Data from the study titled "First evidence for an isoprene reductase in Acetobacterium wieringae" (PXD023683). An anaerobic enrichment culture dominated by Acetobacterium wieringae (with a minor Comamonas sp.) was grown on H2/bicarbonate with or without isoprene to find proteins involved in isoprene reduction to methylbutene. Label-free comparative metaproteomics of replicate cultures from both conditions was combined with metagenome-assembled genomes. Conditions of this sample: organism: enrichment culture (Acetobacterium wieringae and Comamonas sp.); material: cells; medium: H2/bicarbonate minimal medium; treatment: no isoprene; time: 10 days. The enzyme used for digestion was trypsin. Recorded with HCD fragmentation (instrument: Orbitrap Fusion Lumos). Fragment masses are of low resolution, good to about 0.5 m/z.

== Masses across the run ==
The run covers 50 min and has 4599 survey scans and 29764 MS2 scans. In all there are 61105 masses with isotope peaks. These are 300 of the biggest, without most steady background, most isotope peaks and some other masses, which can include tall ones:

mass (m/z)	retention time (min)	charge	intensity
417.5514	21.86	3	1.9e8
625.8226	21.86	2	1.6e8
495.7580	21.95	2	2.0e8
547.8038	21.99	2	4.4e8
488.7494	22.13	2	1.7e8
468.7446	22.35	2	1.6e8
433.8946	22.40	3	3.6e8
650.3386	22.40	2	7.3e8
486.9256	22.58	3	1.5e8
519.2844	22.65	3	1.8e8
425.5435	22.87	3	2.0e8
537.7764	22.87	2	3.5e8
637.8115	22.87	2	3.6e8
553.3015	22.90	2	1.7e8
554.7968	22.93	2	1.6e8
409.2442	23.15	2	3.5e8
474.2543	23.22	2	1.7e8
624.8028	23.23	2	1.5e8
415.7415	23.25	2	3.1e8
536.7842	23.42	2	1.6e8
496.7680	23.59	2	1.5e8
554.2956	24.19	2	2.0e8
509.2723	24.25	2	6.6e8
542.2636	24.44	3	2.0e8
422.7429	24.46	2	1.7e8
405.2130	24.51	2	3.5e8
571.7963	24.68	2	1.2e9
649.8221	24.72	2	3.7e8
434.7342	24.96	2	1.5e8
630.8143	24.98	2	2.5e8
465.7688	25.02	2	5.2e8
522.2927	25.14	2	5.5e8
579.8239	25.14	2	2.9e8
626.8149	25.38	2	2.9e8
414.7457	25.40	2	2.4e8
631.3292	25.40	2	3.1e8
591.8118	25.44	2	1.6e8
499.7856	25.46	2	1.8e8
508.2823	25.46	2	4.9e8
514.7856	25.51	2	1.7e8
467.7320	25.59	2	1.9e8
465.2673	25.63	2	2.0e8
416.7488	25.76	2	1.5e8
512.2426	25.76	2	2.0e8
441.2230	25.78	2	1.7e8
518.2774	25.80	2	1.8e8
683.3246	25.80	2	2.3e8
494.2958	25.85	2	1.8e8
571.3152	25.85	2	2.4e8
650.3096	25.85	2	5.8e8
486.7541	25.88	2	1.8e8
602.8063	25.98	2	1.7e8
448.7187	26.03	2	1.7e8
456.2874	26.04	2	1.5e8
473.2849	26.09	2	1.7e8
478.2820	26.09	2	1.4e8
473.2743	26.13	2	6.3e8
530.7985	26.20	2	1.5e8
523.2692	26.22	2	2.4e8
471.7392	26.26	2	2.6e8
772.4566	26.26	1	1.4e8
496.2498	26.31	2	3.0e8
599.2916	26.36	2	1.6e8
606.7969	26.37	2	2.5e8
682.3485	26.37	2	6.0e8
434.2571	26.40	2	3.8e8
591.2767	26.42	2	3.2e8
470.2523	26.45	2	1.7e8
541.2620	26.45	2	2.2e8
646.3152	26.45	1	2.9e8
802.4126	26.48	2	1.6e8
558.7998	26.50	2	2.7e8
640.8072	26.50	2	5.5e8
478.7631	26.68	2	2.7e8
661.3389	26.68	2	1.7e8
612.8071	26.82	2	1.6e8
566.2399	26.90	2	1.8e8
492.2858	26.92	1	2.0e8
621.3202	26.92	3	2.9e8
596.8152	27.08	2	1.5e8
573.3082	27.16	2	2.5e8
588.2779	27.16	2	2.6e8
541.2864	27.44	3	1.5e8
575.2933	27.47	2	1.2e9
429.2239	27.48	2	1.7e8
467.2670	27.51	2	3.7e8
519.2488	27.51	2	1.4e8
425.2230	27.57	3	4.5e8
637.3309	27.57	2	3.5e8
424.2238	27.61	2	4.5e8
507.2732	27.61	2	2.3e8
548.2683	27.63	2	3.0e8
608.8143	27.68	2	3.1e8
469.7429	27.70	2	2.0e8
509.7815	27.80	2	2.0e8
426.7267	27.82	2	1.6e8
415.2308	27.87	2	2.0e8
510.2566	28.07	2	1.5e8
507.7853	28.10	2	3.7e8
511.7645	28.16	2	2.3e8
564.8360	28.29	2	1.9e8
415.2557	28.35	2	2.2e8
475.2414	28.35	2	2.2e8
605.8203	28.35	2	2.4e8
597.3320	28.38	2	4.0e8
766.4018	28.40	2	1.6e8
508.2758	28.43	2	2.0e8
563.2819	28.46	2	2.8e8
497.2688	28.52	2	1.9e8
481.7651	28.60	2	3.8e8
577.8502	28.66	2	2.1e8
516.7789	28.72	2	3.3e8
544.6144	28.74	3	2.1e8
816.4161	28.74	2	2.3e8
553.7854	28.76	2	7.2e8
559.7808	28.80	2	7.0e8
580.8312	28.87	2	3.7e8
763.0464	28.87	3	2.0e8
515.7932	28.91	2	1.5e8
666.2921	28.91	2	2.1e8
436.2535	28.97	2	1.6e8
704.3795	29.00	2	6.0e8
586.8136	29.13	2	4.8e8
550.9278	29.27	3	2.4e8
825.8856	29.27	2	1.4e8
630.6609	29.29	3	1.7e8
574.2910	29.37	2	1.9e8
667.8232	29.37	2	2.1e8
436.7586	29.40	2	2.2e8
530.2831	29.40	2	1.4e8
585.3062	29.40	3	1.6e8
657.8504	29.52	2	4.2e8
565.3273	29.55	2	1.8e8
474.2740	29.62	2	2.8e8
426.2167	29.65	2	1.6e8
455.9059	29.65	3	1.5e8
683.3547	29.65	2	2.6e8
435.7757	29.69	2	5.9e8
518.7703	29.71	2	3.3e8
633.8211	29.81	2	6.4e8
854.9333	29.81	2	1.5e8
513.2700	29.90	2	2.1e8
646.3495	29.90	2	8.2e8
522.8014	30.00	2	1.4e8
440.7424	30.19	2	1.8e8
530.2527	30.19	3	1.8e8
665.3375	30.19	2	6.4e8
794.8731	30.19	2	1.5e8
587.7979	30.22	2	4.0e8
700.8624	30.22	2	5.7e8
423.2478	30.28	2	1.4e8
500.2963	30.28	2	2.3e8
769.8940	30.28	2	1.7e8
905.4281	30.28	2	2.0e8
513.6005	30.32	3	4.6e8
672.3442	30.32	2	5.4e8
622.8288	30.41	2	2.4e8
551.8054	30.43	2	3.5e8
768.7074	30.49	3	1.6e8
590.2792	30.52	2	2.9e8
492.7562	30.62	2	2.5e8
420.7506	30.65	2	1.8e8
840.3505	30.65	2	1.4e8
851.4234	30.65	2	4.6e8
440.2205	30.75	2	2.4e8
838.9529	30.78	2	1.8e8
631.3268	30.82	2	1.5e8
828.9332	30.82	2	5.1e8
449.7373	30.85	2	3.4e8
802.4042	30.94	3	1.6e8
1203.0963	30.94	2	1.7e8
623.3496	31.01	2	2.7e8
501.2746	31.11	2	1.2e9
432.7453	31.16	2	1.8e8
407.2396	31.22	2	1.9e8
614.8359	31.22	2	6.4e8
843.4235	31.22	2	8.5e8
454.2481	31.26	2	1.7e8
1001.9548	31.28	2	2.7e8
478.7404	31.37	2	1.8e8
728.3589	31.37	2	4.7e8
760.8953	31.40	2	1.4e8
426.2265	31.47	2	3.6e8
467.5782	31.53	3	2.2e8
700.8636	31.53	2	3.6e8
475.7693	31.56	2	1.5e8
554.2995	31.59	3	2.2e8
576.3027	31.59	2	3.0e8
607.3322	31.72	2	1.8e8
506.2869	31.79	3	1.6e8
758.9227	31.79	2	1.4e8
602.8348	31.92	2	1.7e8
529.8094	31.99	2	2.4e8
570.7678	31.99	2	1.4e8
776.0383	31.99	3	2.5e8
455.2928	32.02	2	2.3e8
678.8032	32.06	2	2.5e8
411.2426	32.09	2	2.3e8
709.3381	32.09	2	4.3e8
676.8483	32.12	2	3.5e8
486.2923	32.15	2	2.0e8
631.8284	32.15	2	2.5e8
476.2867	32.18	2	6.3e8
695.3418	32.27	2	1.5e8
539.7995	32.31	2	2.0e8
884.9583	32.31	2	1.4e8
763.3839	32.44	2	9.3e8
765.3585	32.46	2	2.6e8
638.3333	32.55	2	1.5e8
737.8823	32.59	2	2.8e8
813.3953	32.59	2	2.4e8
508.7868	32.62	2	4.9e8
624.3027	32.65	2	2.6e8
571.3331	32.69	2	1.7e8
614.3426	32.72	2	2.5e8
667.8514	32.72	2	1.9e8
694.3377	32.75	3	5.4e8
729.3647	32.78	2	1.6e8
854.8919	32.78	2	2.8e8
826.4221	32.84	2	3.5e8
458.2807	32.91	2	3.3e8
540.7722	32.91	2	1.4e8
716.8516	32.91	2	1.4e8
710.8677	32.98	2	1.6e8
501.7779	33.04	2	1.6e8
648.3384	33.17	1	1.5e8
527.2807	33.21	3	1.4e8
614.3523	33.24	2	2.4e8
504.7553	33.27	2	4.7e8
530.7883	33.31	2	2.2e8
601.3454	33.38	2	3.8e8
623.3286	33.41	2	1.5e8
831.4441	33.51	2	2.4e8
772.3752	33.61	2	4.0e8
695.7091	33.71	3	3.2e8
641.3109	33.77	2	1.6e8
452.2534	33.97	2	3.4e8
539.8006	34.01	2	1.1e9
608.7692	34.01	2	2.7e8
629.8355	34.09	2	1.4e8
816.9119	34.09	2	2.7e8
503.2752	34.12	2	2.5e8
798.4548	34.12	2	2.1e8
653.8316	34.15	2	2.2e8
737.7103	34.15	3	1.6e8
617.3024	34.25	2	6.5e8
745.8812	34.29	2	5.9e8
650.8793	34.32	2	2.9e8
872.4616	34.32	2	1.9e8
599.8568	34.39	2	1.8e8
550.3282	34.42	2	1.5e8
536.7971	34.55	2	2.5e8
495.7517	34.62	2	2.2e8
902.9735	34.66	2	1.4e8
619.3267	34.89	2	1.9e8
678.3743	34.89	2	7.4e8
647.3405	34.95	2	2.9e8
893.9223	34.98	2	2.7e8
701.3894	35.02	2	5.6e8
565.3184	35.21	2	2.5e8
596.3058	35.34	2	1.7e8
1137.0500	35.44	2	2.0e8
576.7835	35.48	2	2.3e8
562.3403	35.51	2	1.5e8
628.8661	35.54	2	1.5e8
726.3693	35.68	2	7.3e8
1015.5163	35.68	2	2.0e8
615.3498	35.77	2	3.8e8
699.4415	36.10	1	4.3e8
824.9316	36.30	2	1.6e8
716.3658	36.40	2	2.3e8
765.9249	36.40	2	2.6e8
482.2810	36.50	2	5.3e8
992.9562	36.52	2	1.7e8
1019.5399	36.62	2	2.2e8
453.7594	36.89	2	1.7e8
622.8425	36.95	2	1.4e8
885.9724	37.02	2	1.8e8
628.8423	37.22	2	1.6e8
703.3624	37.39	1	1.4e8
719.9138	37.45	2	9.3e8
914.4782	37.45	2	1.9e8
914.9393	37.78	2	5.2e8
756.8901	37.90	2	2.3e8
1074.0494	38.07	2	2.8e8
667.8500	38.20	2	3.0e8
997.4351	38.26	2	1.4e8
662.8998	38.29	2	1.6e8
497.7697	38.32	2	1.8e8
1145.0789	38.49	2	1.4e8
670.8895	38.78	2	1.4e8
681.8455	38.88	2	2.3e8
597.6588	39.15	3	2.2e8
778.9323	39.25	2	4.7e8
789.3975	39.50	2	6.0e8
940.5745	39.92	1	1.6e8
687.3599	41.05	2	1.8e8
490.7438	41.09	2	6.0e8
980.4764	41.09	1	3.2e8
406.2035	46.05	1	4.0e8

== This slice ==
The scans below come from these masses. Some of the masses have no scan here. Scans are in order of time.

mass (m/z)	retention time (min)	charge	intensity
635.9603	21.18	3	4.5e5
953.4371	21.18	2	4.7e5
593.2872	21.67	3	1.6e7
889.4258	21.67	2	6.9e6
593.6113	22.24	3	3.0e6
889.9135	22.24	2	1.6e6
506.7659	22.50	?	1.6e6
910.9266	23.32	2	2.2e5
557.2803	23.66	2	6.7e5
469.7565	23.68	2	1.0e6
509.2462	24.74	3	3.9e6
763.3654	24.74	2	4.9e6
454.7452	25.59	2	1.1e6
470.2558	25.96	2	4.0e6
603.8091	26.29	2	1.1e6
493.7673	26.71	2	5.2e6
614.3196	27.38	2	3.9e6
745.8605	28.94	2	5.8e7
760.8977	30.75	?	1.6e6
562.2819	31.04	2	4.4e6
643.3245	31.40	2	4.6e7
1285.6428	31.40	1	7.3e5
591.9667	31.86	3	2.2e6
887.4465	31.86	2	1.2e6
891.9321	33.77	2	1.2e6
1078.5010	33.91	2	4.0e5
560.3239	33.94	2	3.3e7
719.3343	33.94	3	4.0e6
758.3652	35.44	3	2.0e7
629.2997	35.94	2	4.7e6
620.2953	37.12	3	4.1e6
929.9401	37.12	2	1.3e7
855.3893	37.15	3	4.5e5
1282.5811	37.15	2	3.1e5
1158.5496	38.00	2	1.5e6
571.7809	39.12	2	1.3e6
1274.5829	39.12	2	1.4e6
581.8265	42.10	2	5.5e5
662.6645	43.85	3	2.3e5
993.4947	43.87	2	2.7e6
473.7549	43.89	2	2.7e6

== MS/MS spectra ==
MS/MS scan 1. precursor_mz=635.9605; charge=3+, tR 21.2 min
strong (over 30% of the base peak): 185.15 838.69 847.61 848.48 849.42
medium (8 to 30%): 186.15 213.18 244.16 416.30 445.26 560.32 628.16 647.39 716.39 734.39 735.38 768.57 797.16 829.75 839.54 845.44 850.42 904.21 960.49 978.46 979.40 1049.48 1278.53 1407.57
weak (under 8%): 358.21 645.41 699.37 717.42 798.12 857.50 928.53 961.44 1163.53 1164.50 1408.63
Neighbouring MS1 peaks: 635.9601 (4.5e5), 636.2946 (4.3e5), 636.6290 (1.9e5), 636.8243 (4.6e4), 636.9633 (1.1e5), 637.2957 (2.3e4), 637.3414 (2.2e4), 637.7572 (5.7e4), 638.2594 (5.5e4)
Hits:
1. VITGKEDNAEDSSDSNPK [very high]
Matched peaks: 244.16: y2, 358.21: y3, 445.26: y4, 560.32: y5, 647.39: y6, 734.39: y7, 849.42: y8, 978.46: y9, 1049.48: y10, 1163.53: y11, 1278.53: y12, 1407.57: y13, 768.57: y14^2, 797.16: y15^2, 847.61: y16^2, 904.21: y17^2, 213.18: b2, 857.50: b8, 928.53: b9, 716.39: y7-H2O, 838.69: y16-H2O^2, 185.15: a2, 735.38: y7 iso1, 850.42: y8 iso1, 979.40: y9 iso1, 1408.63: y13 iso1

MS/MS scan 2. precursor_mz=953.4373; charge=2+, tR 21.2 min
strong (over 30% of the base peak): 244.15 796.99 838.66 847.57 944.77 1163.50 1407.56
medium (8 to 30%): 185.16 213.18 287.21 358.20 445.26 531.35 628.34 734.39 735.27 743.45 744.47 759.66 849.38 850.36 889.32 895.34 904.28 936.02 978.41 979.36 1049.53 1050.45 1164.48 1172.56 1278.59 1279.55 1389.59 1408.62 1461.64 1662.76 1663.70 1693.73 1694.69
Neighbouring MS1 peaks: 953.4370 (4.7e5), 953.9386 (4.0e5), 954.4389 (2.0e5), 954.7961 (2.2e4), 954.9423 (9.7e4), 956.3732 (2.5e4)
Same neutral mass as scan 1, at another charge and at about the same time. Shared peaks include scan 1's y8, y9, y10, y11, y12, y13, y15^2 and y16^2.
Hits:
1. VITGKEDNAEDSSDSNPK [very high]
Matched peaks: 244.15: y2, 358.20: y3, 445.26: y4, 734.39: y7, 849.38: y8, 978.41: y9, 1049.53: y10, 1163.50: y11, 1278.59: y12, 1407.56: y13, 796.99: y15^2, 1693.73: y16, 847.57: y16^2, 213.18: b2, 628.34: b6, 743.45: b7, 1172.56: b11, 1461.64: b14, 1662.76: b16, 1389.59: y13-H2O, 838.66: y16-H2O^2, 185.16: a2, 944.77: p-H2O^2, 735.27: y7 iso1, 850.36: y8 iso1, 979.36: y9 iso1, 1050.45: y10 iso1, 1164.48: y11 iso1, 1279.55: y12 iso1, 1408.62: y13 iso1, 1663.70: b16 iso1, 1694.69: y16 iso1

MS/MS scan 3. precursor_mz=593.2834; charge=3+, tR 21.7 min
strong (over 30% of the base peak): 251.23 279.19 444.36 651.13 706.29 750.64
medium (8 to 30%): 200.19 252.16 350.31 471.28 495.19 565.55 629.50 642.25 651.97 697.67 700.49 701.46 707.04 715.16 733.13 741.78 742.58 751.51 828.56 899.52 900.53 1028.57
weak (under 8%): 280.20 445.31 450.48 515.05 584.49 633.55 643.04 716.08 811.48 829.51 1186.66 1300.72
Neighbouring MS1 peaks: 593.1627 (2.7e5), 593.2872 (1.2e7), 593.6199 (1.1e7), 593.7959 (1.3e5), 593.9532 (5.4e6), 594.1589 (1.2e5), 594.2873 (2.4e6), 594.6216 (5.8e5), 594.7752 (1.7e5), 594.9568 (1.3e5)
Hits:
1. DYAQNGTEAQAGKPAEK [very high]
Matched peaks: 444.36: y4, 629.50: y6, 700.49: y7, 828.56: y8, 899.52: y9, 450.48: y9^2, 1028.57: y10, 515.05: y10^2, 565.55: y11^2, 1186.66: y12, 1300.72: y13, 651.13: y13^2, 715.16: y14^2, 750.64: y15^2, 279.19: b2, 350.31: b3, 811.48: y8-NH3, 251.23: a2, 445.31: y4 iso1, 701.46: y7 iso1, 829.51: y8 iso1, 900.53: y9 iso1

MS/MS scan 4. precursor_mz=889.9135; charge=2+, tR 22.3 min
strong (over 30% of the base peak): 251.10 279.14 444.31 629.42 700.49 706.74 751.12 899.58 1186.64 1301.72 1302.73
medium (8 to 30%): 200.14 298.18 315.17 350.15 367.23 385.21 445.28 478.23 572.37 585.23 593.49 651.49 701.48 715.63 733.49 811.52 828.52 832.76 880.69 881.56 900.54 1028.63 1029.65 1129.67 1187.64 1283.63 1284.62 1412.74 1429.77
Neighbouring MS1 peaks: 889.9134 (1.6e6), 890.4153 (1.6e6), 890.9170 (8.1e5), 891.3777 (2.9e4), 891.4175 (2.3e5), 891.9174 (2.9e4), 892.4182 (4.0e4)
Against scan 3, the neutral mass is about 0.98 Da heavier. Shared peaks include that scan's y7, y8, y9, y10, y12, y13^2, y14^2 and y15^2.
Hits:
1. DYAQN[Deamidated]GTEAQAGKPAEK [very high]
Matched peaks: 444.31: y4, 572.37: y5, 629.42: y6, 700.49: y7, 828.52: y8, 899.58: y9, 1028.63: y10, 1129.67: y11, 1186.64: y12, 1301.72: y13, 651.49: y13^2, 1429.77: y14, 715.63: y14^2, 751.12: y15^2, 832.76: y16^2, 279.14: b2, 350.15: b3, 478.23: b4, 811.52: y8-NH3, 1283.63: y13-H2O, 1412.74: y14-NH3, 733.49: b7-H2O, 251.10: a2, 445.28: y4 iso1, 701.48: y7 iso1, 900.54: y9 iso1, 1029.65: y10 iso1, 1187.64: y12 iso1, 1284.62: y13-H2O iso1, 1302.73: y13 iso1

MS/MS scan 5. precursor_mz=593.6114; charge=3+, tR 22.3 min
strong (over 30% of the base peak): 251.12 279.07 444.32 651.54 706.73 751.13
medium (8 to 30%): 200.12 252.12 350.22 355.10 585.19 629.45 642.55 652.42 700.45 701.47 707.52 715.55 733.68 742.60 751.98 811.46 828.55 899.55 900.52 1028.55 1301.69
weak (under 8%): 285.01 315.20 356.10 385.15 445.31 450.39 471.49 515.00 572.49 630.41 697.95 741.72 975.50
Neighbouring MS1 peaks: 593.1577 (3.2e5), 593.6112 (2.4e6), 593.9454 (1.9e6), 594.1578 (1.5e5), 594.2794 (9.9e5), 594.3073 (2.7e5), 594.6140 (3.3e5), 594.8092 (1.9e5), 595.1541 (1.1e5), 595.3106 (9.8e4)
Same neutral mass as scan 4, in a different charge state and at about the same time. Shared peaks include that scan's y7, y8, y9, y10, y13, y13^2, y14^2 and y15^2.
Hits:
1. DYAQN[Deamidated]GTEAQAGKPAEK [high]
Matched peaks: 444.32: y4, 572.49: y5, 629.45: y6, 315.20: y6^2, 700.45: y7, 828.55: y8, 899.55: y9, 450.39: y9^2, 1028.55: y10, 515.00: y10^2, 1301.69: y13, 651.54: y13^2, 715.55: y14^2, 751.13: y15^2, 279.07: b2, 350.22: b3, 811.46: y8-NH3, 642.55: y13-H2O^2, 251.12: a2, 445.31: y4 iso1, 630.41: y6 iso1, 701.47: y7 iso1, 900.52: y9 iso1

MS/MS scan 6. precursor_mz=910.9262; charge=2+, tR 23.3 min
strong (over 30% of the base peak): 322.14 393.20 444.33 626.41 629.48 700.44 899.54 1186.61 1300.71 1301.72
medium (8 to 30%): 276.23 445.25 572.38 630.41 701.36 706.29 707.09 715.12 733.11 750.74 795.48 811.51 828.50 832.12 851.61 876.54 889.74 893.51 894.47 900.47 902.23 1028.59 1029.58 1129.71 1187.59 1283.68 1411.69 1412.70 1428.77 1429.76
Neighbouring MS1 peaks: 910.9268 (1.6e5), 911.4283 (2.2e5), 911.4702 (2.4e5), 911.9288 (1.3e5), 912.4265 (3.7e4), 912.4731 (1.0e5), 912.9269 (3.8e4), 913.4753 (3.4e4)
Compared with scan 3, the neutral mass is about 43.01 Da heavier. The peaks in common include that scan's y7, y8, y9, y10, y12, y13, y14^2 and y15^2. Moved by the same mass: scan 3's b2 to 322.14, b3 to 393.20.
Hits:
1. [Carbamyl]-DYAQNGTEAQAGKPAEK [high]
Matched peaks: 276.23: y2, 444.33: y4, 572.38: y5, 629.48: y6, 700.44: y7, 828.50: y8, 899.54: y9, 1028.59: y10, 1129.71: y11, 1186.61: y12, 1300.71: y13, 1428.77: y14, 715.12: y14^2, 750.74: y15^2, 832.12: y16^2, 322.14: b2, 393.20: b3, 811.51: y8-NH3, 1283.68: y13-NH3, 1411.69: y14-NH3, 902.23: p-H2O^2, 445.25: y4 iso1, 630.41: y6 iso1, 701.36: y7 iso1, 900.47: y9 iso1, 1029.58: y10 iso1, 1187.59: y12 iso1, 1301.72: y13 iso1, 1412.70: y14-NH3 iso1, 1429.76: y14 iso1

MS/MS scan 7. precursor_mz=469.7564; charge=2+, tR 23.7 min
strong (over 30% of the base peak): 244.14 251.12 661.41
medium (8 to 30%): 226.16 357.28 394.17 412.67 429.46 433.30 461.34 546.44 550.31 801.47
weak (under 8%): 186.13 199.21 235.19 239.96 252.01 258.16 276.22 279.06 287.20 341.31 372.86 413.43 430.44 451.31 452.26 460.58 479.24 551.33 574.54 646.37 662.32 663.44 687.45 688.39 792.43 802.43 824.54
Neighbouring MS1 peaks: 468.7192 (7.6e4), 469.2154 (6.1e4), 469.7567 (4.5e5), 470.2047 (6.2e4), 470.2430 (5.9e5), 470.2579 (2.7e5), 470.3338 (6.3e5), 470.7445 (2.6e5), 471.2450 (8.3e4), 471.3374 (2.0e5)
Hits:
1. HNLNALEK [very high]
Matched peaks: 276.22: y2, 687.45: y6, 801.47: y7, 479.24: b4, 550.31: b5, 663.44: b6, 792.43: b7, 258.16: y2-H2O, 235.19: b2-NH3, 646.37: b6-NH3, 451.31: a4, 551.33: b5 iso1, 802.43: y7 iso1

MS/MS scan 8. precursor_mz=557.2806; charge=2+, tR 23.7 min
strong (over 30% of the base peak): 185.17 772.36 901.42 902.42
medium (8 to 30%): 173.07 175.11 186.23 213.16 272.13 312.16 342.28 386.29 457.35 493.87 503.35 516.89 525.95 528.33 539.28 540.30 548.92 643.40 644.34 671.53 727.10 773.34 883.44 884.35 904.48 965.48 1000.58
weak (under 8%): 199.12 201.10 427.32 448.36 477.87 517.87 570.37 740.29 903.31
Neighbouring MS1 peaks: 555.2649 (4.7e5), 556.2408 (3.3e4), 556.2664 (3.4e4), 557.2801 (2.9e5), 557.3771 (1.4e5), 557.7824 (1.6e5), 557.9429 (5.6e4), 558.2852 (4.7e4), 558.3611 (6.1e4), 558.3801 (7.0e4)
Hits:
1. LVEEDAANPR [very high]
Matched peaks: 175.11: y1, 272.13: y2, 386.29: y3, 457.35: y4, 528.33: y5, 643.40: y6, 772.36: y7, 901.42: y8, 1000.58: y9, 213.16: b2, 342.28: b3, 883.44: y8-H2O, 884.35: y8-NH3, 185.17: a2, 644.34: y6 iso1, 773.34: y7 iso1, 902.42: y8 iso1

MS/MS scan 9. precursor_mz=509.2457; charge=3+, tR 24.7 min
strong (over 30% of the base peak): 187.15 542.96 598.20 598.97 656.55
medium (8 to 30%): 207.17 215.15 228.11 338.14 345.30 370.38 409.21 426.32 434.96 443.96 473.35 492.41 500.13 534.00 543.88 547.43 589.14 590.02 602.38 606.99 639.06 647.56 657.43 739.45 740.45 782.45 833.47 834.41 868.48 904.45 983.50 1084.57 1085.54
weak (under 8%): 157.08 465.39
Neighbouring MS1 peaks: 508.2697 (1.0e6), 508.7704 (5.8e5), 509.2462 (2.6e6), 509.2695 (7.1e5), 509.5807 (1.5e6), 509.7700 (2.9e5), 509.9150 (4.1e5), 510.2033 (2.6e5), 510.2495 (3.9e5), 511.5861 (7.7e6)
Hits:
1. DVVQTDEHEQGLR [very high]
Matched peaks: 345.30: y3, 473.35: y4, 602.38: y5, 739.45: y6, 370.38: y6^2, 868.48: y7, 434.96: y7^2, 983.50: y8, 492.41: y8^2, 1084.57: y9, 542.96: y9^2, 606.99: y10^2, 656.55: y11^2, 215.15: b2, 157.08: y1-H2O, 534.00: y9-H2O^2, 647.56: y11-H2O^2, 187.15: a2, 1085.54: y9 iso1

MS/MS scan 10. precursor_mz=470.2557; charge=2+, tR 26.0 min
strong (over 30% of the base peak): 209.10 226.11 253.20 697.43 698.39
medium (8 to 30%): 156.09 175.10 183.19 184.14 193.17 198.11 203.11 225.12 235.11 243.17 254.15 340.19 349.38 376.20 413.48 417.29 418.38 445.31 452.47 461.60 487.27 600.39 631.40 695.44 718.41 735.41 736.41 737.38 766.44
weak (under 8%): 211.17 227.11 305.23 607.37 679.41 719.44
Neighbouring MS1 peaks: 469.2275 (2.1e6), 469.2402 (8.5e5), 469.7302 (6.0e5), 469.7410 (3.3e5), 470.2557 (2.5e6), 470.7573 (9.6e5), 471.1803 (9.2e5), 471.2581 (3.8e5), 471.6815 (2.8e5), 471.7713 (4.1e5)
Hits:
1. NKPIFSPH [very high]
Matched peaks: 156.09: y1, 253.20: y2, 487.27: y4, 697.43: y6, 349.38: y6^2, 413.48: y7^2, 243.17: b2, 235.11: y2-H2O, 679.41: y6-H2O, 225.12: b2-H2O, 226.11: b2-NH3, 766.44: b7-H2O, 340.19: y3 or b3, 600.39: y5 or b5, 698.39: y6 iso1

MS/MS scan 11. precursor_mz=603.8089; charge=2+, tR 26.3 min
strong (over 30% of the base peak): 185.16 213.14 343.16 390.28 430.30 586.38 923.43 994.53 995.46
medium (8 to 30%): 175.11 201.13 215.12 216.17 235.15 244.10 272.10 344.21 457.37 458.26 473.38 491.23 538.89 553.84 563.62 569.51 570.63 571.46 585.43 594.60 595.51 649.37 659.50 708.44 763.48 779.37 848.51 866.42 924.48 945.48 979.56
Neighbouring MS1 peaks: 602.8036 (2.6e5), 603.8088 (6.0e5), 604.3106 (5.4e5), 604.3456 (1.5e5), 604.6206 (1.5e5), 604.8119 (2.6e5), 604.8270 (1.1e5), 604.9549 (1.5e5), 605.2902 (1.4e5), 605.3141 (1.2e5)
Hits:
1. LVAGSAENNFGK [high]
Matched peaks: 708.44: y6, 779.37: y7, 390.28: y7^2, 866.42: y8, 923.43: y9, 994.53: y10, 213.14: b2, 185.16: a2, 924.48: y9 iso1, 995.46: y10 iso1

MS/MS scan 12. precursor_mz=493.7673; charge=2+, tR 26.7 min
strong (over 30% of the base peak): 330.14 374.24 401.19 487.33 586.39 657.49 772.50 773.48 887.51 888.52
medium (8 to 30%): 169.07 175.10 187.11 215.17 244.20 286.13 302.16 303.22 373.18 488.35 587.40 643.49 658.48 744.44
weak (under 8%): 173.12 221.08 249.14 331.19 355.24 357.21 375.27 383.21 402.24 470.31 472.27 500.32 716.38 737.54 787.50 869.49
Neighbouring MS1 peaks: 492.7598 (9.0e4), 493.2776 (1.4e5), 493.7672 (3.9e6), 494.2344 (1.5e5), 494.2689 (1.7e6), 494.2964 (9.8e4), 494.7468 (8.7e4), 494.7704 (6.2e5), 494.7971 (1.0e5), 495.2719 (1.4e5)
Hits:
1. VDDAVLAQR [very high]
Matched peaks: 175.10: y1, 303.22: y2, 374.24: y3, 487.33: y4, 244.20: y4^2, 586.39: y5, 657.49: y6, 772.50: y7, 887.51: y8, 215.17: b2, 330.14: b3, 401.19: b4, 500.32: b5, 286.13: y2-NH3, 357.21: y3-NH3, 470.31: y4-NH3, 869.49: y8-H2O, 383.21: b4-H2O, 187.11: a2, 302.16: a3, 373.18: a4, 472.27: a5, 375.27: y3 iso1, 402.24: b4 iso1, 488.35: y4 iso1, 587.40: y5 iso1, 658.48: y6 iso1, 773.48: y7 iso1, 888.52: y8 iso1

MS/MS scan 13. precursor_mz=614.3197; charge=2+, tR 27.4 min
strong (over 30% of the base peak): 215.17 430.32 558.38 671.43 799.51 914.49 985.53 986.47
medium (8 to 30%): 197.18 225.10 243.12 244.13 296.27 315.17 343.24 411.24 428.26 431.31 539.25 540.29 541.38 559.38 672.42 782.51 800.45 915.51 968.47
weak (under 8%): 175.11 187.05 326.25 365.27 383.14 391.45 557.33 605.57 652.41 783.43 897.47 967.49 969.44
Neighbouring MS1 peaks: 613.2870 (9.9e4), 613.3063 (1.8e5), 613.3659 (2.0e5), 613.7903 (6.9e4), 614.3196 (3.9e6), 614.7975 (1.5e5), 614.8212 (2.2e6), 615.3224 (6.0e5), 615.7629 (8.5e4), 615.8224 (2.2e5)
Hits:
1. EIADQLQSPAR [very high]
Matched peaks: 175.11: y1, 343.24: y3, 430.32: y4, 558.38: y5, 671.43: y6, 799.51: y7, 914.49: y8, 985.53: y9, 243.12: b2, 557.33: b5, 326.25: y3-NH3, 782.51: y7-NH3, 391.45: y7-H2O^2, 897.47: y8-NH3, 967.49: y9-H2O, 968.47: y9-NH3, 225.10: b2-H2O, 296.27: b3-H2O, 411.24: b4-H2O, 539.25: b5-H2O, 652.41: b6-H2O, 215.17: a2, 605.57: p-H2O^2, 431.31: y4 iso1, 559.38: y5 iso1, 672.42: y6 iso1, 783.43: y7-NH3 iso1, 800.45: y7 iso1, 915.51: y8 iso1, 969.44: y9-NH3 iso1, 986.47: y9 iso1

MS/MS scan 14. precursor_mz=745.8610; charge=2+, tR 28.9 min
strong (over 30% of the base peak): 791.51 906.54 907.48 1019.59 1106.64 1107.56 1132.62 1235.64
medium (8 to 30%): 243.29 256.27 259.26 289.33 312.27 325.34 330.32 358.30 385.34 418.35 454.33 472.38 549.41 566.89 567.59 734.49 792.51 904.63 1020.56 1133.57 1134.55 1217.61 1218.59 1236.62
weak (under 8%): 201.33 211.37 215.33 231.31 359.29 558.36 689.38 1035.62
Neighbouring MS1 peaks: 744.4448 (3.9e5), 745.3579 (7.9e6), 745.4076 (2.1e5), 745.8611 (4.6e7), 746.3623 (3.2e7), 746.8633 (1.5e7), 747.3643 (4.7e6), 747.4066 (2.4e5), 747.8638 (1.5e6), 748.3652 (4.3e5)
Hits:
1. AAIESIDGGQMEAAK [very high]
Matched peaks: 289.33: y3, 418.35: y4, 549.41: y5, 734.49: y7, 791.51: y8, 906.54: y9, 1019.59: y10, 1106.64: y11, 1235.64: y12, 256.27: b3, 385.34: b4, 472.38: b5, 201.33: y2-NH3, 1217.61: y12-H2O, 454.33: b5-H2O, 792.51: y8 iso1, 907.48: y9 iso1, 1020.56: y10 iso1, 1107.56: y11 iso1, 1218.59: y12-H2O iso1, 1236.62: y12 iso1

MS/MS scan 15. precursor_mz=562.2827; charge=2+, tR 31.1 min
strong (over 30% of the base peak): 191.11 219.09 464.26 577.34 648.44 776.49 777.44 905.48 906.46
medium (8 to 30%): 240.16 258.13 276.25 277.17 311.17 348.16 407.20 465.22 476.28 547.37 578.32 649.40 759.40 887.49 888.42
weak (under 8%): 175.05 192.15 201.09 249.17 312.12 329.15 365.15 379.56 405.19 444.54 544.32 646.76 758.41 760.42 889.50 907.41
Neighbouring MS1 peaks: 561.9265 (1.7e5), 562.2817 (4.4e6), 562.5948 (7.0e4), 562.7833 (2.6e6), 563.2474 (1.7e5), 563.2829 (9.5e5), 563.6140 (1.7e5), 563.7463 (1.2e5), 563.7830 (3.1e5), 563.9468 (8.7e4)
Hits:
1. AFEQALGMTR [very high]
Matched peaks: 175.05: y1, 276.25: y2, 407.20: y3, 464.26: y4, 577.34: y5, 648.44: y6, 776.49: y7, 905.48: y8, 219.09: b2, 348.16: b3, 476.28: b4, 547.37: b5, 258.13: y2-H2O, 758.41: y7-H2O, 759.40: y7-NH3, 887.49: y8-H2O, 201.09: b2-H2O, 191.11: a2, 465.22: y4 iso1, 578.32: y5 iso1, 649.40: y6 iso1, 760.42: y7-NH3 iso1, 777.44: y7 iso1, 906.46: y8 iso1

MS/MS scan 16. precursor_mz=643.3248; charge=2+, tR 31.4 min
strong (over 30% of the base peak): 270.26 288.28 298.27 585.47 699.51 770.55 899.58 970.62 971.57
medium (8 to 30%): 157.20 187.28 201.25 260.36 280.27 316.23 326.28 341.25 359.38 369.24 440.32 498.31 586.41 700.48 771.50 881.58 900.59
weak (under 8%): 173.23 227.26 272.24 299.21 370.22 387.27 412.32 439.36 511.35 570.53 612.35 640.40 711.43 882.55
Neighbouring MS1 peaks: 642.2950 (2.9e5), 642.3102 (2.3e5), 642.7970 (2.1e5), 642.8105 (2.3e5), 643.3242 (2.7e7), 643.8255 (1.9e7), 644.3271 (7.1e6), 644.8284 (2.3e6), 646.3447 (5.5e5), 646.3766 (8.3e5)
Hits:
1. EWAEANPEVLK [very high]
Matched peaks: 260.36: y2, 359.38: y3, 585.47: y5, 699.51: y6, 770.55: y7, 899.58: y8, 970.62: y9, 316.23: b2, 387.27: b3, 881.58: y8-H2O, 298.27: b2-H2O, 369.24: b3-H2O, 498.31: b4-H2O, 288.28: a2, 341.25: y6-H2O^2 or y3-H2O, 586.41: y5 iso1, 700.48: y6 iso1, 771.50: y7 iso1, 900.59: y8 iso1, 971.57: y9 iso1

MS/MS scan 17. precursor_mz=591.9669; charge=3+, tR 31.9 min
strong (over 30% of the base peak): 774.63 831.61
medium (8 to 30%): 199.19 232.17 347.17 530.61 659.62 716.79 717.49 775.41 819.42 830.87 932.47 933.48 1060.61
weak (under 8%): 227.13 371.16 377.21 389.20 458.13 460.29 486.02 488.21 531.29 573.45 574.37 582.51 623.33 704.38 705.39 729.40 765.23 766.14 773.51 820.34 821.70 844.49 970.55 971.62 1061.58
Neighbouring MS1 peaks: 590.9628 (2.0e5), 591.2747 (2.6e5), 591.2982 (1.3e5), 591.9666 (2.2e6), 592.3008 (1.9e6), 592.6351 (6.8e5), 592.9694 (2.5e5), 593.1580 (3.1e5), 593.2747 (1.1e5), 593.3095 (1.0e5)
Hits:
1. IIDDTGVKIDIEDDGR [very high]
Matched peaks: 232.17: y2, 347.17: y3, 704.38: y6, 819.42: y7, 932.47: y8, 1060.61: y9, 530.61: y9^2, 659.62: y12^2, 716.79: y13^2, 774.63: y14^2, 830.87: y15^2, 227.13: b2, 199.19: a2, 820.34: y7 iso1, 933.48: y8 iso1, 1061.58: y9 iso1

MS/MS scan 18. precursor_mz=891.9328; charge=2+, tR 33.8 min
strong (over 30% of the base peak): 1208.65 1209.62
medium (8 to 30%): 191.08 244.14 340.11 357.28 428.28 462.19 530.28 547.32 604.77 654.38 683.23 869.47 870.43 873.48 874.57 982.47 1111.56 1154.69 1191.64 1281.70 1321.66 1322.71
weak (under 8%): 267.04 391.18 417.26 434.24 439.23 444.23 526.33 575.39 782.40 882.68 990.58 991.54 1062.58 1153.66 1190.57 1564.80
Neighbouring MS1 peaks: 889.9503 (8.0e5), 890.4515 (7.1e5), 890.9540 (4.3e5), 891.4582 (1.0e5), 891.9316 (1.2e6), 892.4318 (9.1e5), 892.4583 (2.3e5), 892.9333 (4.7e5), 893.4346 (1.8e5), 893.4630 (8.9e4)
Hits:
1. AFGGELPEISQQTYDK [very high]
Matched peaks: 526.33: y4, 782.40: y6, 869.47: y7, 982.47: y8, 1111.56: y9, 1208.65: y10, 604.77: y10^2, 1321.66: y11, 1564.80: y14, 462.19: b5, 575.39: b6, 244.14: y2-H2O, 1190.57: y10-H2O, 1191.64: y10-NH3, 444.23: b5-H2O, 191.08: a2, 434.24: a5, 547.32: a6, 654.38: y5 or b7-H2O, 870.43: y7 iso1, 1209.62: y10 iso1, 1322.71: y11 iso1

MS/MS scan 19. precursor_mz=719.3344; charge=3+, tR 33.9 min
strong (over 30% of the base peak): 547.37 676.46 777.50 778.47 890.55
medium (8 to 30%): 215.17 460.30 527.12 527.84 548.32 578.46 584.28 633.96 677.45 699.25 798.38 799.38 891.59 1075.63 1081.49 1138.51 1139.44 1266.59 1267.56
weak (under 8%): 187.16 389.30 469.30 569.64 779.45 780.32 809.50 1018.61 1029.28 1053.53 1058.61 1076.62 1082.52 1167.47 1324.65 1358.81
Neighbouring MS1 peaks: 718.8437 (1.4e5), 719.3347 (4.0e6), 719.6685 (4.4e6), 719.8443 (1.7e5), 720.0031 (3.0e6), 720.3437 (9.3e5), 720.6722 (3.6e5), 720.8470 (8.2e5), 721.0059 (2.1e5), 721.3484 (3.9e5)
Hits:
1. VDSDEHDPWGQITESATIR [very high]
Matched peaks: 460.30: y4, 547.37: y5, 676.46: y6, 777.50: y7, 890.55: y8, 1018.61: y9, 1075.63: y10, 1358.81: y12, 1029.28: y18^2, 215.17: b2, 798.38: b7, 1081.49: b9, 1138.51: b10, 569.64: b10^2, 1266.59: b11, 633.96: b11^2, 1058.61: y10-NH3, 187.16: a2, 1053.53: a9, 548.32: y5 iso1, 677.45: y6 iso1, 778.47: y7 iso1, 799.38: b7 iso1, 891.59: y8 iso1, 1076.62: y10 iso1, 1082.52: b9 iso1, 1139.44: b10 iso1, 1267.56: b11 iso1

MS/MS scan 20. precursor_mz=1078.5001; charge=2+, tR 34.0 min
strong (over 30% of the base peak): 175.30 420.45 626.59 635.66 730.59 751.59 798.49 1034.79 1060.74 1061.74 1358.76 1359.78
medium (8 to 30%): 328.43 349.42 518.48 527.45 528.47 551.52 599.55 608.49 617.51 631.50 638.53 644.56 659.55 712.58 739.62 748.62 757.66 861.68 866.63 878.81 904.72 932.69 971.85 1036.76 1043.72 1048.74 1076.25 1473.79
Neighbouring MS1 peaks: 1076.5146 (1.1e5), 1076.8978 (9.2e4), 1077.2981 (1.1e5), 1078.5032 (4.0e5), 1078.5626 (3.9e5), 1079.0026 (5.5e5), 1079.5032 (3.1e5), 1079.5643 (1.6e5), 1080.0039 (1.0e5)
Hits:
1. VDSDEHDPWGQITESATIR [high]
Matched peaks: 175.30: y1, 631.50: y11^2, 1358.76: y12, 1473.79: y13, 971.85: y17^2, 798.49: b7, 659.55: y6-NH3, 861.68: y15-H2O^2, 528.47: b5-H2O, 518.48: a5, 1359.78: y12 iso1

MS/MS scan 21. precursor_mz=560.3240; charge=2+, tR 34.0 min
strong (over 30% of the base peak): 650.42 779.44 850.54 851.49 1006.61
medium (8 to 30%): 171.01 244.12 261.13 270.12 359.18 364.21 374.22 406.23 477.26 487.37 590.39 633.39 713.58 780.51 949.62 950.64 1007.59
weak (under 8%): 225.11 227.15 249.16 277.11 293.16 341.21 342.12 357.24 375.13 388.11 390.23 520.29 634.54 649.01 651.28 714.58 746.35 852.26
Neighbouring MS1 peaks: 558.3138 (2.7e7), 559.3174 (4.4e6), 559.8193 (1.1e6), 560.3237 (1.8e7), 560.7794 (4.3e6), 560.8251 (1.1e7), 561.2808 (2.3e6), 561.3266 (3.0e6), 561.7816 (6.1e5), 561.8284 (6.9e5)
Hits:
1. LGVAEYIINK [very high]
Matched peaks: 261.13: y2, 374.22: y3, 487.37: y4, 650.42: y5, 779.44: y6, 390.23: y6^2, 850.54: y7, 949.62: y8, 1006.61: y9, 171.01: b2, 270.12: b3, 341.21: b4, 633.39: b6, 746.35: b7, 244.12: y2-NH3, 357.24: y3-NH3, 375.13: y3 iso1, 651.28: y5 iso1, 780.51: y6 iso1, 851.49: y7 iso1, 950.64: y8 iso1, 1007.59: y9 iso1

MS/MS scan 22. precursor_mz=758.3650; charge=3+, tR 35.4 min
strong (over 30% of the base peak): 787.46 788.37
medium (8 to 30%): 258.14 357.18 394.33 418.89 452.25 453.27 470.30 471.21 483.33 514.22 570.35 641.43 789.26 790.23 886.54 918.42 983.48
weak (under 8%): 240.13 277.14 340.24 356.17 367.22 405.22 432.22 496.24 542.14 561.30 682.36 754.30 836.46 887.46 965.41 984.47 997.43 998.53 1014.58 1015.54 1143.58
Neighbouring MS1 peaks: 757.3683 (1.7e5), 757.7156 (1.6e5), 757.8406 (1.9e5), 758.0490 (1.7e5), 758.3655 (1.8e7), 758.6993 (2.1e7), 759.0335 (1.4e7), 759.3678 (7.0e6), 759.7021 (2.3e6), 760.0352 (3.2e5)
Hits:
1. QEVLPDATEFEQVPEEDVAK [very high]
Matched peaks: 432.22: y4, 561.30: y5, 787.46: y7, 394.33: y7^2, 886.54: y8, 1014.58: y9, 1143.58: y10, 258.14: b2, 357.18: b3, 470.30: b4, 682.36: b6, 983.48: b9, 997.43: y9-NH3, 240.13: b2-H2O, 340.24: b3-NH3, 452.25: b4-H2O, 453.27: b4-NH3, 836.46: b8-H2O, 965.41: b9-H2O, 788.37: y7 iso1, 887.46: y8 iso1, 984.47: b9 iso1, 1015.54: y9 iso1

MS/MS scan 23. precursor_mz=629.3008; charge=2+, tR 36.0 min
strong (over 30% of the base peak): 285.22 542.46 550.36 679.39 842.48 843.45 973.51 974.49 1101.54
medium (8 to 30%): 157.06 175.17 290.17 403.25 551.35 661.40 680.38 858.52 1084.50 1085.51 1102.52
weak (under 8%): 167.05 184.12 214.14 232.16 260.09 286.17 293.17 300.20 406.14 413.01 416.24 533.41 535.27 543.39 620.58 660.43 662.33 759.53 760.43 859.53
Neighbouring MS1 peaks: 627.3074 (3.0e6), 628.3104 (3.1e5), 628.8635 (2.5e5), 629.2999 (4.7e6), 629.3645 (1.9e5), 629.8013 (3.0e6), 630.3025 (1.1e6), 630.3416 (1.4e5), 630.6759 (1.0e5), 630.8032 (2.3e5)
Hits:
1. GVQMYEFLDR [very high]
Matched peaks: 175.17: y1, 290.17: y2, 403.25: y3, 550.36: y4, 679.39: y5, 842.48: y6, 973.51: y7, 1101.54: y8, 157.06: b2, 285.22: b3, 416.24: b4, 533.41: y4-NH3, 661.40: y5-H2O, 1084.50: y8-NH3, 542.46: y8-H2O^2, 620.58: p-H2O^2, 551.35: y4 iso1, 680.38: y5 iso1, 843.45: y6 iso1, 974.49: y7 iso1, 1085.51: y8-NH3 iso1, 1102.52: y8 iso1

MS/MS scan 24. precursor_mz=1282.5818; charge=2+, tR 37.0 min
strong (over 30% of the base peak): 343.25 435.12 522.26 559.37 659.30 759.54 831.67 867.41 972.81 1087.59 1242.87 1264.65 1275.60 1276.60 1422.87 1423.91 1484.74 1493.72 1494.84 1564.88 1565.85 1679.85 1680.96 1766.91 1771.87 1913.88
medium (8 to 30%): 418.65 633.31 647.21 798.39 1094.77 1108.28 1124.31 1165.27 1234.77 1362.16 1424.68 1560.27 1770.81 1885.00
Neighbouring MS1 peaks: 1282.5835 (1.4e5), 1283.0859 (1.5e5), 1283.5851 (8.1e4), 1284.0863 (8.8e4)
Hits:
1. STM[Oxidation]VSEFSDAAFGMDVNTVSEPVK [very high]
Matched peaks: 343.25: y3, 559.37: y5, 759.54: y7, 972.81: y9, 1087.59: y10, 1275.60: y12, 1422.87: y13, 1493.72: y14, 1564.88: y15, 1679.85: y16, 1766.91: y17, 1913.88: y18, 435.12: b4, 522.26: b5, 798.39: b7, 633.31: b6-H2O, 867.41: b8-H2O, 1124.31: b11-H2O, 1276.60: y12 iso1, 1423.91: y13 iso1, 1494.84: y14 iso1, 1680.96: y16 iso1

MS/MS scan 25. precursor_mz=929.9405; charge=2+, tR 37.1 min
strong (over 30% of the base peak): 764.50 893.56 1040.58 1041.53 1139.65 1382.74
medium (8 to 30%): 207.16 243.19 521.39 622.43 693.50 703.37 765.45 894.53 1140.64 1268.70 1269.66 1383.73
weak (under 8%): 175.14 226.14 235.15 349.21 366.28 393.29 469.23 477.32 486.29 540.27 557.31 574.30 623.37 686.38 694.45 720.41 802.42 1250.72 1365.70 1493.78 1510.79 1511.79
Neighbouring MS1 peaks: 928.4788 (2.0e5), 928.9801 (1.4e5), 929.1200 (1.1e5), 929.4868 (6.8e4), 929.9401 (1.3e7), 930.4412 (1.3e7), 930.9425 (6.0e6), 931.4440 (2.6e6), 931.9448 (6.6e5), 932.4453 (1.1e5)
Hits:
1. AYNQNEVFEAATQFAR [very high]
Matched peaks: 175.14: y1, 393.29: y3, 521.39: y4, 622.43: y5, 693.50: y6, 764.50: y7, 893.56: y8, 1040.58: y9, 1139.65: y10, 1268.70: y11, 1382.74: y12, 1510.79: y13, 235.15: b2, 349.21: b3, 477.32: b4, 720.41: b6, 1250.72: y11-H2O, 1365.70: y12-NH3, 1493.78: y13-NH3, 574.30: b5-NH3, 703.37: b6-NH3, 802.42: b7-NH3, 207.16: a2, 623.37: y5 iso1, 694.45: y6 iso1, 765.45: y7 iso1, 1041.53: y9 iso1, 1140.64: y10 iso1, 1269.66: y11 iso1, 1383.73: y12 iso1, 1511.79: y13 iso1

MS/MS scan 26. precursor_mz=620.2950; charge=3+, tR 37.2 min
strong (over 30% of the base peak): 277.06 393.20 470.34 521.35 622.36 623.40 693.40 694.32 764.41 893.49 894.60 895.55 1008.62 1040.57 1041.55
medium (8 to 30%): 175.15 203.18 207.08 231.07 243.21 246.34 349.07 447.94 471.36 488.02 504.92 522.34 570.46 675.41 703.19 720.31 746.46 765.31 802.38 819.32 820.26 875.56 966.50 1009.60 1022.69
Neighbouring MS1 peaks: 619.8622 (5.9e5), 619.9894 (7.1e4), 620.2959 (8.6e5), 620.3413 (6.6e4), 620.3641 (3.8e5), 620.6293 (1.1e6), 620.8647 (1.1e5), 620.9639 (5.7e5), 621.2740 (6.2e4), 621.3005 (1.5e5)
The same neutral mass as scan 25, at another charge and at about the same time. Recurring here: that scan's y1, y3, y4, y5, y6, y7, y8 and y9.
Hits:
1. AYNQNEVFEAATQFAR [very high]
Matched peaks: 175.15: y1, 393.20: y3, 521.35: y4, 622.36: y5, 693.40: y6, 764.41: y7, 893.49: y8, 1040.57: y9, 570.46: y10^2, 894.60: y15^2, 349.07: b3, 720.31: b6, 819.32: b7, 966.50: b8, 675.41: y6-H2O, 746.46: y7-H2O, 802.38: b7-NH3, 207.08: a2, 623.40: y5 iso1, 694.32: y6 iso1, 765.31: y7 iso1, 1041.55: y9 iso1

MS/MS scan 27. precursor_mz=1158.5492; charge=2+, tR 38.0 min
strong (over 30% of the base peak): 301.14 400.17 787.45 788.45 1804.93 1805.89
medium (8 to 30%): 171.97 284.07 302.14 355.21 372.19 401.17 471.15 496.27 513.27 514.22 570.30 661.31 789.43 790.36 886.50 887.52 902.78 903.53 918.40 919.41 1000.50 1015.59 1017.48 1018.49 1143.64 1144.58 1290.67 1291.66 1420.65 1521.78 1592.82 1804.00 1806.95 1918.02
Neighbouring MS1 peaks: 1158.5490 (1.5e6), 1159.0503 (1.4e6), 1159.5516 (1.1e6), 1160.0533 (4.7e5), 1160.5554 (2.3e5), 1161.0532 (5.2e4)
Hits:
1. [Carbamyl]-QEVLPDATEFEQVPEEDVAK [low]
Matched peaks: 787.45: y7, 886.50: y8, 1143.64: y10, 1290.67: y11, 1804.00: y16, 902.78: y16^2, 171.97: b1, 301.14: b2, 400.17: b3, 513.27: b4, 284.07: b2-NH3, 496.27: b4-NH3, 372.19: a3, 401.17: b3 iso1

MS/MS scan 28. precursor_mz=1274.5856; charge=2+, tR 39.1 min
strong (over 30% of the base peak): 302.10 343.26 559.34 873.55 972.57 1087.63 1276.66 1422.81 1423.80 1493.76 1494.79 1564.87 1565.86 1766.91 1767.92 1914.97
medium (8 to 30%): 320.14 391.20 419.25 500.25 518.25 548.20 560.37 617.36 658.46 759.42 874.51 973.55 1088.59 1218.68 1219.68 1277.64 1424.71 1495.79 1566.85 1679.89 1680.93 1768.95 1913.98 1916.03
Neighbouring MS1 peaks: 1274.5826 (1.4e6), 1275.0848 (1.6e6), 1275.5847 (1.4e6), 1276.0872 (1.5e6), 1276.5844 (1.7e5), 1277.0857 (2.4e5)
Relative to scan 24, the neutral mass is about 15.99 Da lighter. The peaks in common include scan 24's y9, y10, y13, y14, y15, y16, y17 and y18. Moved by the same mass: scan 24's b4 to 419.25.
Hits:
1. STMVSEFSDAAFGMDVNTVSEPVK [very high]
Matched peaks: 343.26: y3, 559.34: y5, 658.46: y6, 759.42: y7, 873.55: y8, 972.57: y9, 1087.63: y10, 1218.68: y11, 1422.81: y13, 1493.76: y14, 1564.87: y15, 1679.89: y16, 1766.91: y17, 1913.98: y18, 320.14: b3, 419.25: b4, 302.10: b3-H2O, 617.36: b6-H2O, 391.20: a4, 560.37: y5 iso1, 874.51: y8 iso1, 973.55: y9 iso1, 1088.59: y10 iso1, 1219.68: y11 iso1, 1423.80: y13 iso1, 1494.79: y14 iso1, 1565.86: y15 iso1, 1680.93: y16 iso1, 1767.92: y17 iso1

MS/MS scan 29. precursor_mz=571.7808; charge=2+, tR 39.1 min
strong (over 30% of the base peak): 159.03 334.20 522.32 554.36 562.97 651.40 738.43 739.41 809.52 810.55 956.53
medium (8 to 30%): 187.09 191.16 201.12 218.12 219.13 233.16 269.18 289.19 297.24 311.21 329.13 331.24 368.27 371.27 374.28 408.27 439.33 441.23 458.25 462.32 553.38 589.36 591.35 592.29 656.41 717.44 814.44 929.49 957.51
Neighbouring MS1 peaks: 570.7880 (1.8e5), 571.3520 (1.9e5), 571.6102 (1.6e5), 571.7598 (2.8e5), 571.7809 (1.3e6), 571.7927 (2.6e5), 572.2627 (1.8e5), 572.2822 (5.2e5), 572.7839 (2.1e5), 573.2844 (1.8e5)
Hits:
1. DAFAFEMLAK [very high]
Matched peaks: 218.12: y2, 331.24: y3, 462.32: y4, 591.35: y5, 738.43: y6, 809.52: y7, 956.53: y8, 187.09: b2, 334.20: b3, 201.12: y2-NH3, 159.03: a2, 562.97: p-H2O^2, 739.41: y6 iso1, 810.55: y7 iso1, 957.51: y8 iso1

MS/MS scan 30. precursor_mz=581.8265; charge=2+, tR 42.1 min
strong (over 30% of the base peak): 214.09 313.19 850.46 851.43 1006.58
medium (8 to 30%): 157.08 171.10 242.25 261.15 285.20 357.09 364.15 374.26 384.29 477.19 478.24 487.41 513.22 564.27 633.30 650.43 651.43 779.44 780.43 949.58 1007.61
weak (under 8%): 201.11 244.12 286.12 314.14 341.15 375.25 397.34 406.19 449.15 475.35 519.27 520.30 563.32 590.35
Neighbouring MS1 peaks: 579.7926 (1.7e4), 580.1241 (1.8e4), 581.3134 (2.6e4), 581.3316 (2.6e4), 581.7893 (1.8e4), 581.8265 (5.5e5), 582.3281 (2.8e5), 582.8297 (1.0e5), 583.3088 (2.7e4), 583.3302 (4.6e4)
Against scan 21, the neutral mass is about 43.01 Da heavier. The peaks in common include that scan's y2, y3, y4, y5, y6, y7, y8 and y9. Moved by the same mass: scan 21's b2 to 214.09, b3 to 313.19, b4 to 384.29.
Hits:
1. [Carbamyl]-LGVAEYIINK [high]
Matched peaks: 261.15: y2, 374.26: y3, 487.41: y4, 650.43: y5, 779.44: y6, 850.46: y7, 949.58: y8, 475.35: y8^2, 1006.58: y9, 157.08: b1, 214.09: b2, 313.19: b3, 384.29: b4, 513.22: b5, 244.12: y2-NH3, 633.30: y5-NH3, 285.20: a3, 375.25: y3 iso1, 651.43: y5 iso1, 780.43: y6 iso1, 851.43: y7 iso1, 1007.61: y9 iso1

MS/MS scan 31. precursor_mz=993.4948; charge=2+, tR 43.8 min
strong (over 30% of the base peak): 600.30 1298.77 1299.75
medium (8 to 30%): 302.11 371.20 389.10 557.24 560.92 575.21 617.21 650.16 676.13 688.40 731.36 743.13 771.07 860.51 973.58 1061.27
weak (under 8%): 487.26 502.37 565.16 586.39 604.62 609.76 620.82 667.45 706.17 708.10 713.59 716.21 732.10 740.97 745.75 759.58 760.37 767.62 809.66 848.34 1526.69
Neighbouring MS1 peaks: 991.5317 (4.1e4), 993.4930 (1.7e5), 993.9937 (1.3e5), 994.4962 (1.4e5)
Hits:
1. DADSADIPLDIFLPQAER [very high]
Matched peaks: 600.30: y5, 713.59: y6, 860.51: y7, 973.58: y8, 1298.77: y11, 650.16: y11^2, 302.11: b3, 389.10: b4, 575.21: b6, 688.40: b7, 371.20: b4-H2O, 557.24: b6-H2O, 1299.75: y11 iso1

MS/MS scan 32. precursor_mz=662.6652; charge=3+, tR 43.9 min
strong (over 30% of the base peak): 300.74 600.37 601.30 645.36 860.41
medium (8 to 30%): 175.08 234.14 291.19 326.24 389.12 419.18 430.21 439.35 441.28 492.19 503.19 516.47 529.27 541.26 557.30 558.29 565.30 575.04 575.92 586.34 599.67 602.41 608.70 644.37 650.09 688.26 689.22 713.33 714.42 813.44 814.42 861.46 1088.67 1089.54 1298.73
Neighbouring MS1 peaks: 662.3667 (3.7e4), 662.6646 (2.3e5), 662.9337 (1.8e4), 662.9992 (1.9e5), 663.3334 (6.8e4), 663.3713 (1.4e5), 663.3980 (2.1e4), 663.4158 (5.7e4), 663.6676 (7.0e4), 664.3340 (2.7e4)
The same neutral mass as scan 31, at another charge and at about the same time. Shared peaks include that scan's b4, b6, b7, y5, y6, y7, y11 and y11^2.
Hits:
1. DADSADIPLDIFLPQAER [very high]
Matched peaks: 175.08: y1, 503.19: y4, 600.37: y5, 300.74: y5^2, 713.33: y6, 860.41: y7, 1088.67: y9, 1298.73: y11, 650.09: y11^2, 389.12: b4, 575.04: b6, 688.26: b7, 575.92: b6 iso1, 689.22: b7 iso1, 714.42: y6 iso1, 861.46: y7 iso1, 1089.54: y9 iso1

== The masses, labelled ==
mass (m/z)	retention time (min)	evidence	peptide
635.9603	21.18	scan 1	VITGKEDNAEDSSDSNPK
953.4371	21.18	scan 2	VITGKEDNAEDSSDSNPK
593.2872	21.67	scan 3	DYAQNGTEAQAGKPAEK
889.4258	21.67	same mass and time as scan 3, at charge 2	DYAQNGTEAQAGKPAEK
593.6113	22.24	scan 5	DYAQN[Deamidated]GTEAQAGKPAEK
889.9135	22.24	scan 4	DYAQN[Deamidated]GTEAQAGKPAEK
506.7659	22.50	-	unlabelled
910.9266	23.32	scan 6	[Carbamyl]-DYAQNGTEAQAGKPAEK
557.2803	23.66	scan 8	LVEEDAANPR
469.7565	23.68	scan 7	HNLNALEK
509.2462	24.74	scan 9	DVVQTDEHEQGLR
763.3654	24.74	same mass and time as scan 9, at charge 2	DVVQTDEHEQGLR
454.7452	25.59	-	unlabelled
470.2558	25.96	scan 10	NKPIFSPH
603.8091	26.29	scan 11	LVAGSAENNFGK
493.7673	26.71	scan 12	VDDAVLAQR
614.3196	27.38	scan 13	EIADQLQSPAR
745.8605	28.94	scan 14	AAIESIDGGQMEAAK
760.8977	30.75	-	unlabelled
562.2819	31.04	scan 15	AFEQALGMTR
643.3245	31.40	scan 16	EWAEANPEVLK
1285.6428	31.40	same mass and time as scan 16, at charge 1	EWAEANPEVLK
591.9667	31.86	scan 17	IIDDTGVKIDIEDDGR
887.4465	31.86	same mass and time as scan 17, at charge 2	IIDDTGVKIDIEDDGR
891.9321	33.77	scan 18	AFGGELPEISQQTYDK
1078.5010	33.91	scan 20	VDSDEHDPWGQITESATIR
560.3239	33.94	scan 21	LGVAEYIINK
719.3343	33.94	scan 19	VDSDEHDPWGQITESATIR
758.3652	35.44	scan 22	QEVLPDATEFEQVPEEDVAK
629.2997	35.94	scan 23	GVQMYEFLDR
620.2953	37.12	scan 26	AYNQNEVFEAATQFAR
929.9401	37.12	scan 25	AYNQNEVFEAATQFAR
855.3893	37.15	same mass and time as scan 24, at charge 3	STM[Oxidation]VSEFSDAAFGMDVNTVSEPVK
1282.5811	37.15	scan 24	STM[Oxidation]VSEFSDAAFGMDVNTVSEPVK
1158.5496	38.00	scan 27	[Carbamyl]-QEVLPDATEFEQVPEEDVAK (only a guess)
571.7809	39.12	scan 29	DAFAFEMLAK
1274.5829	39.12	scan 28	STMVSEFSDAAFGMDVNTVSEPVK
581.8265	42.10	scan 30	[Carbamyl]-LGVAEYIINK
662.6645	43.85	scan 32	DADSADIPLDIFLPQAER
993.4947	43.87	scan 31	DADSADIPLDIFLPQAER
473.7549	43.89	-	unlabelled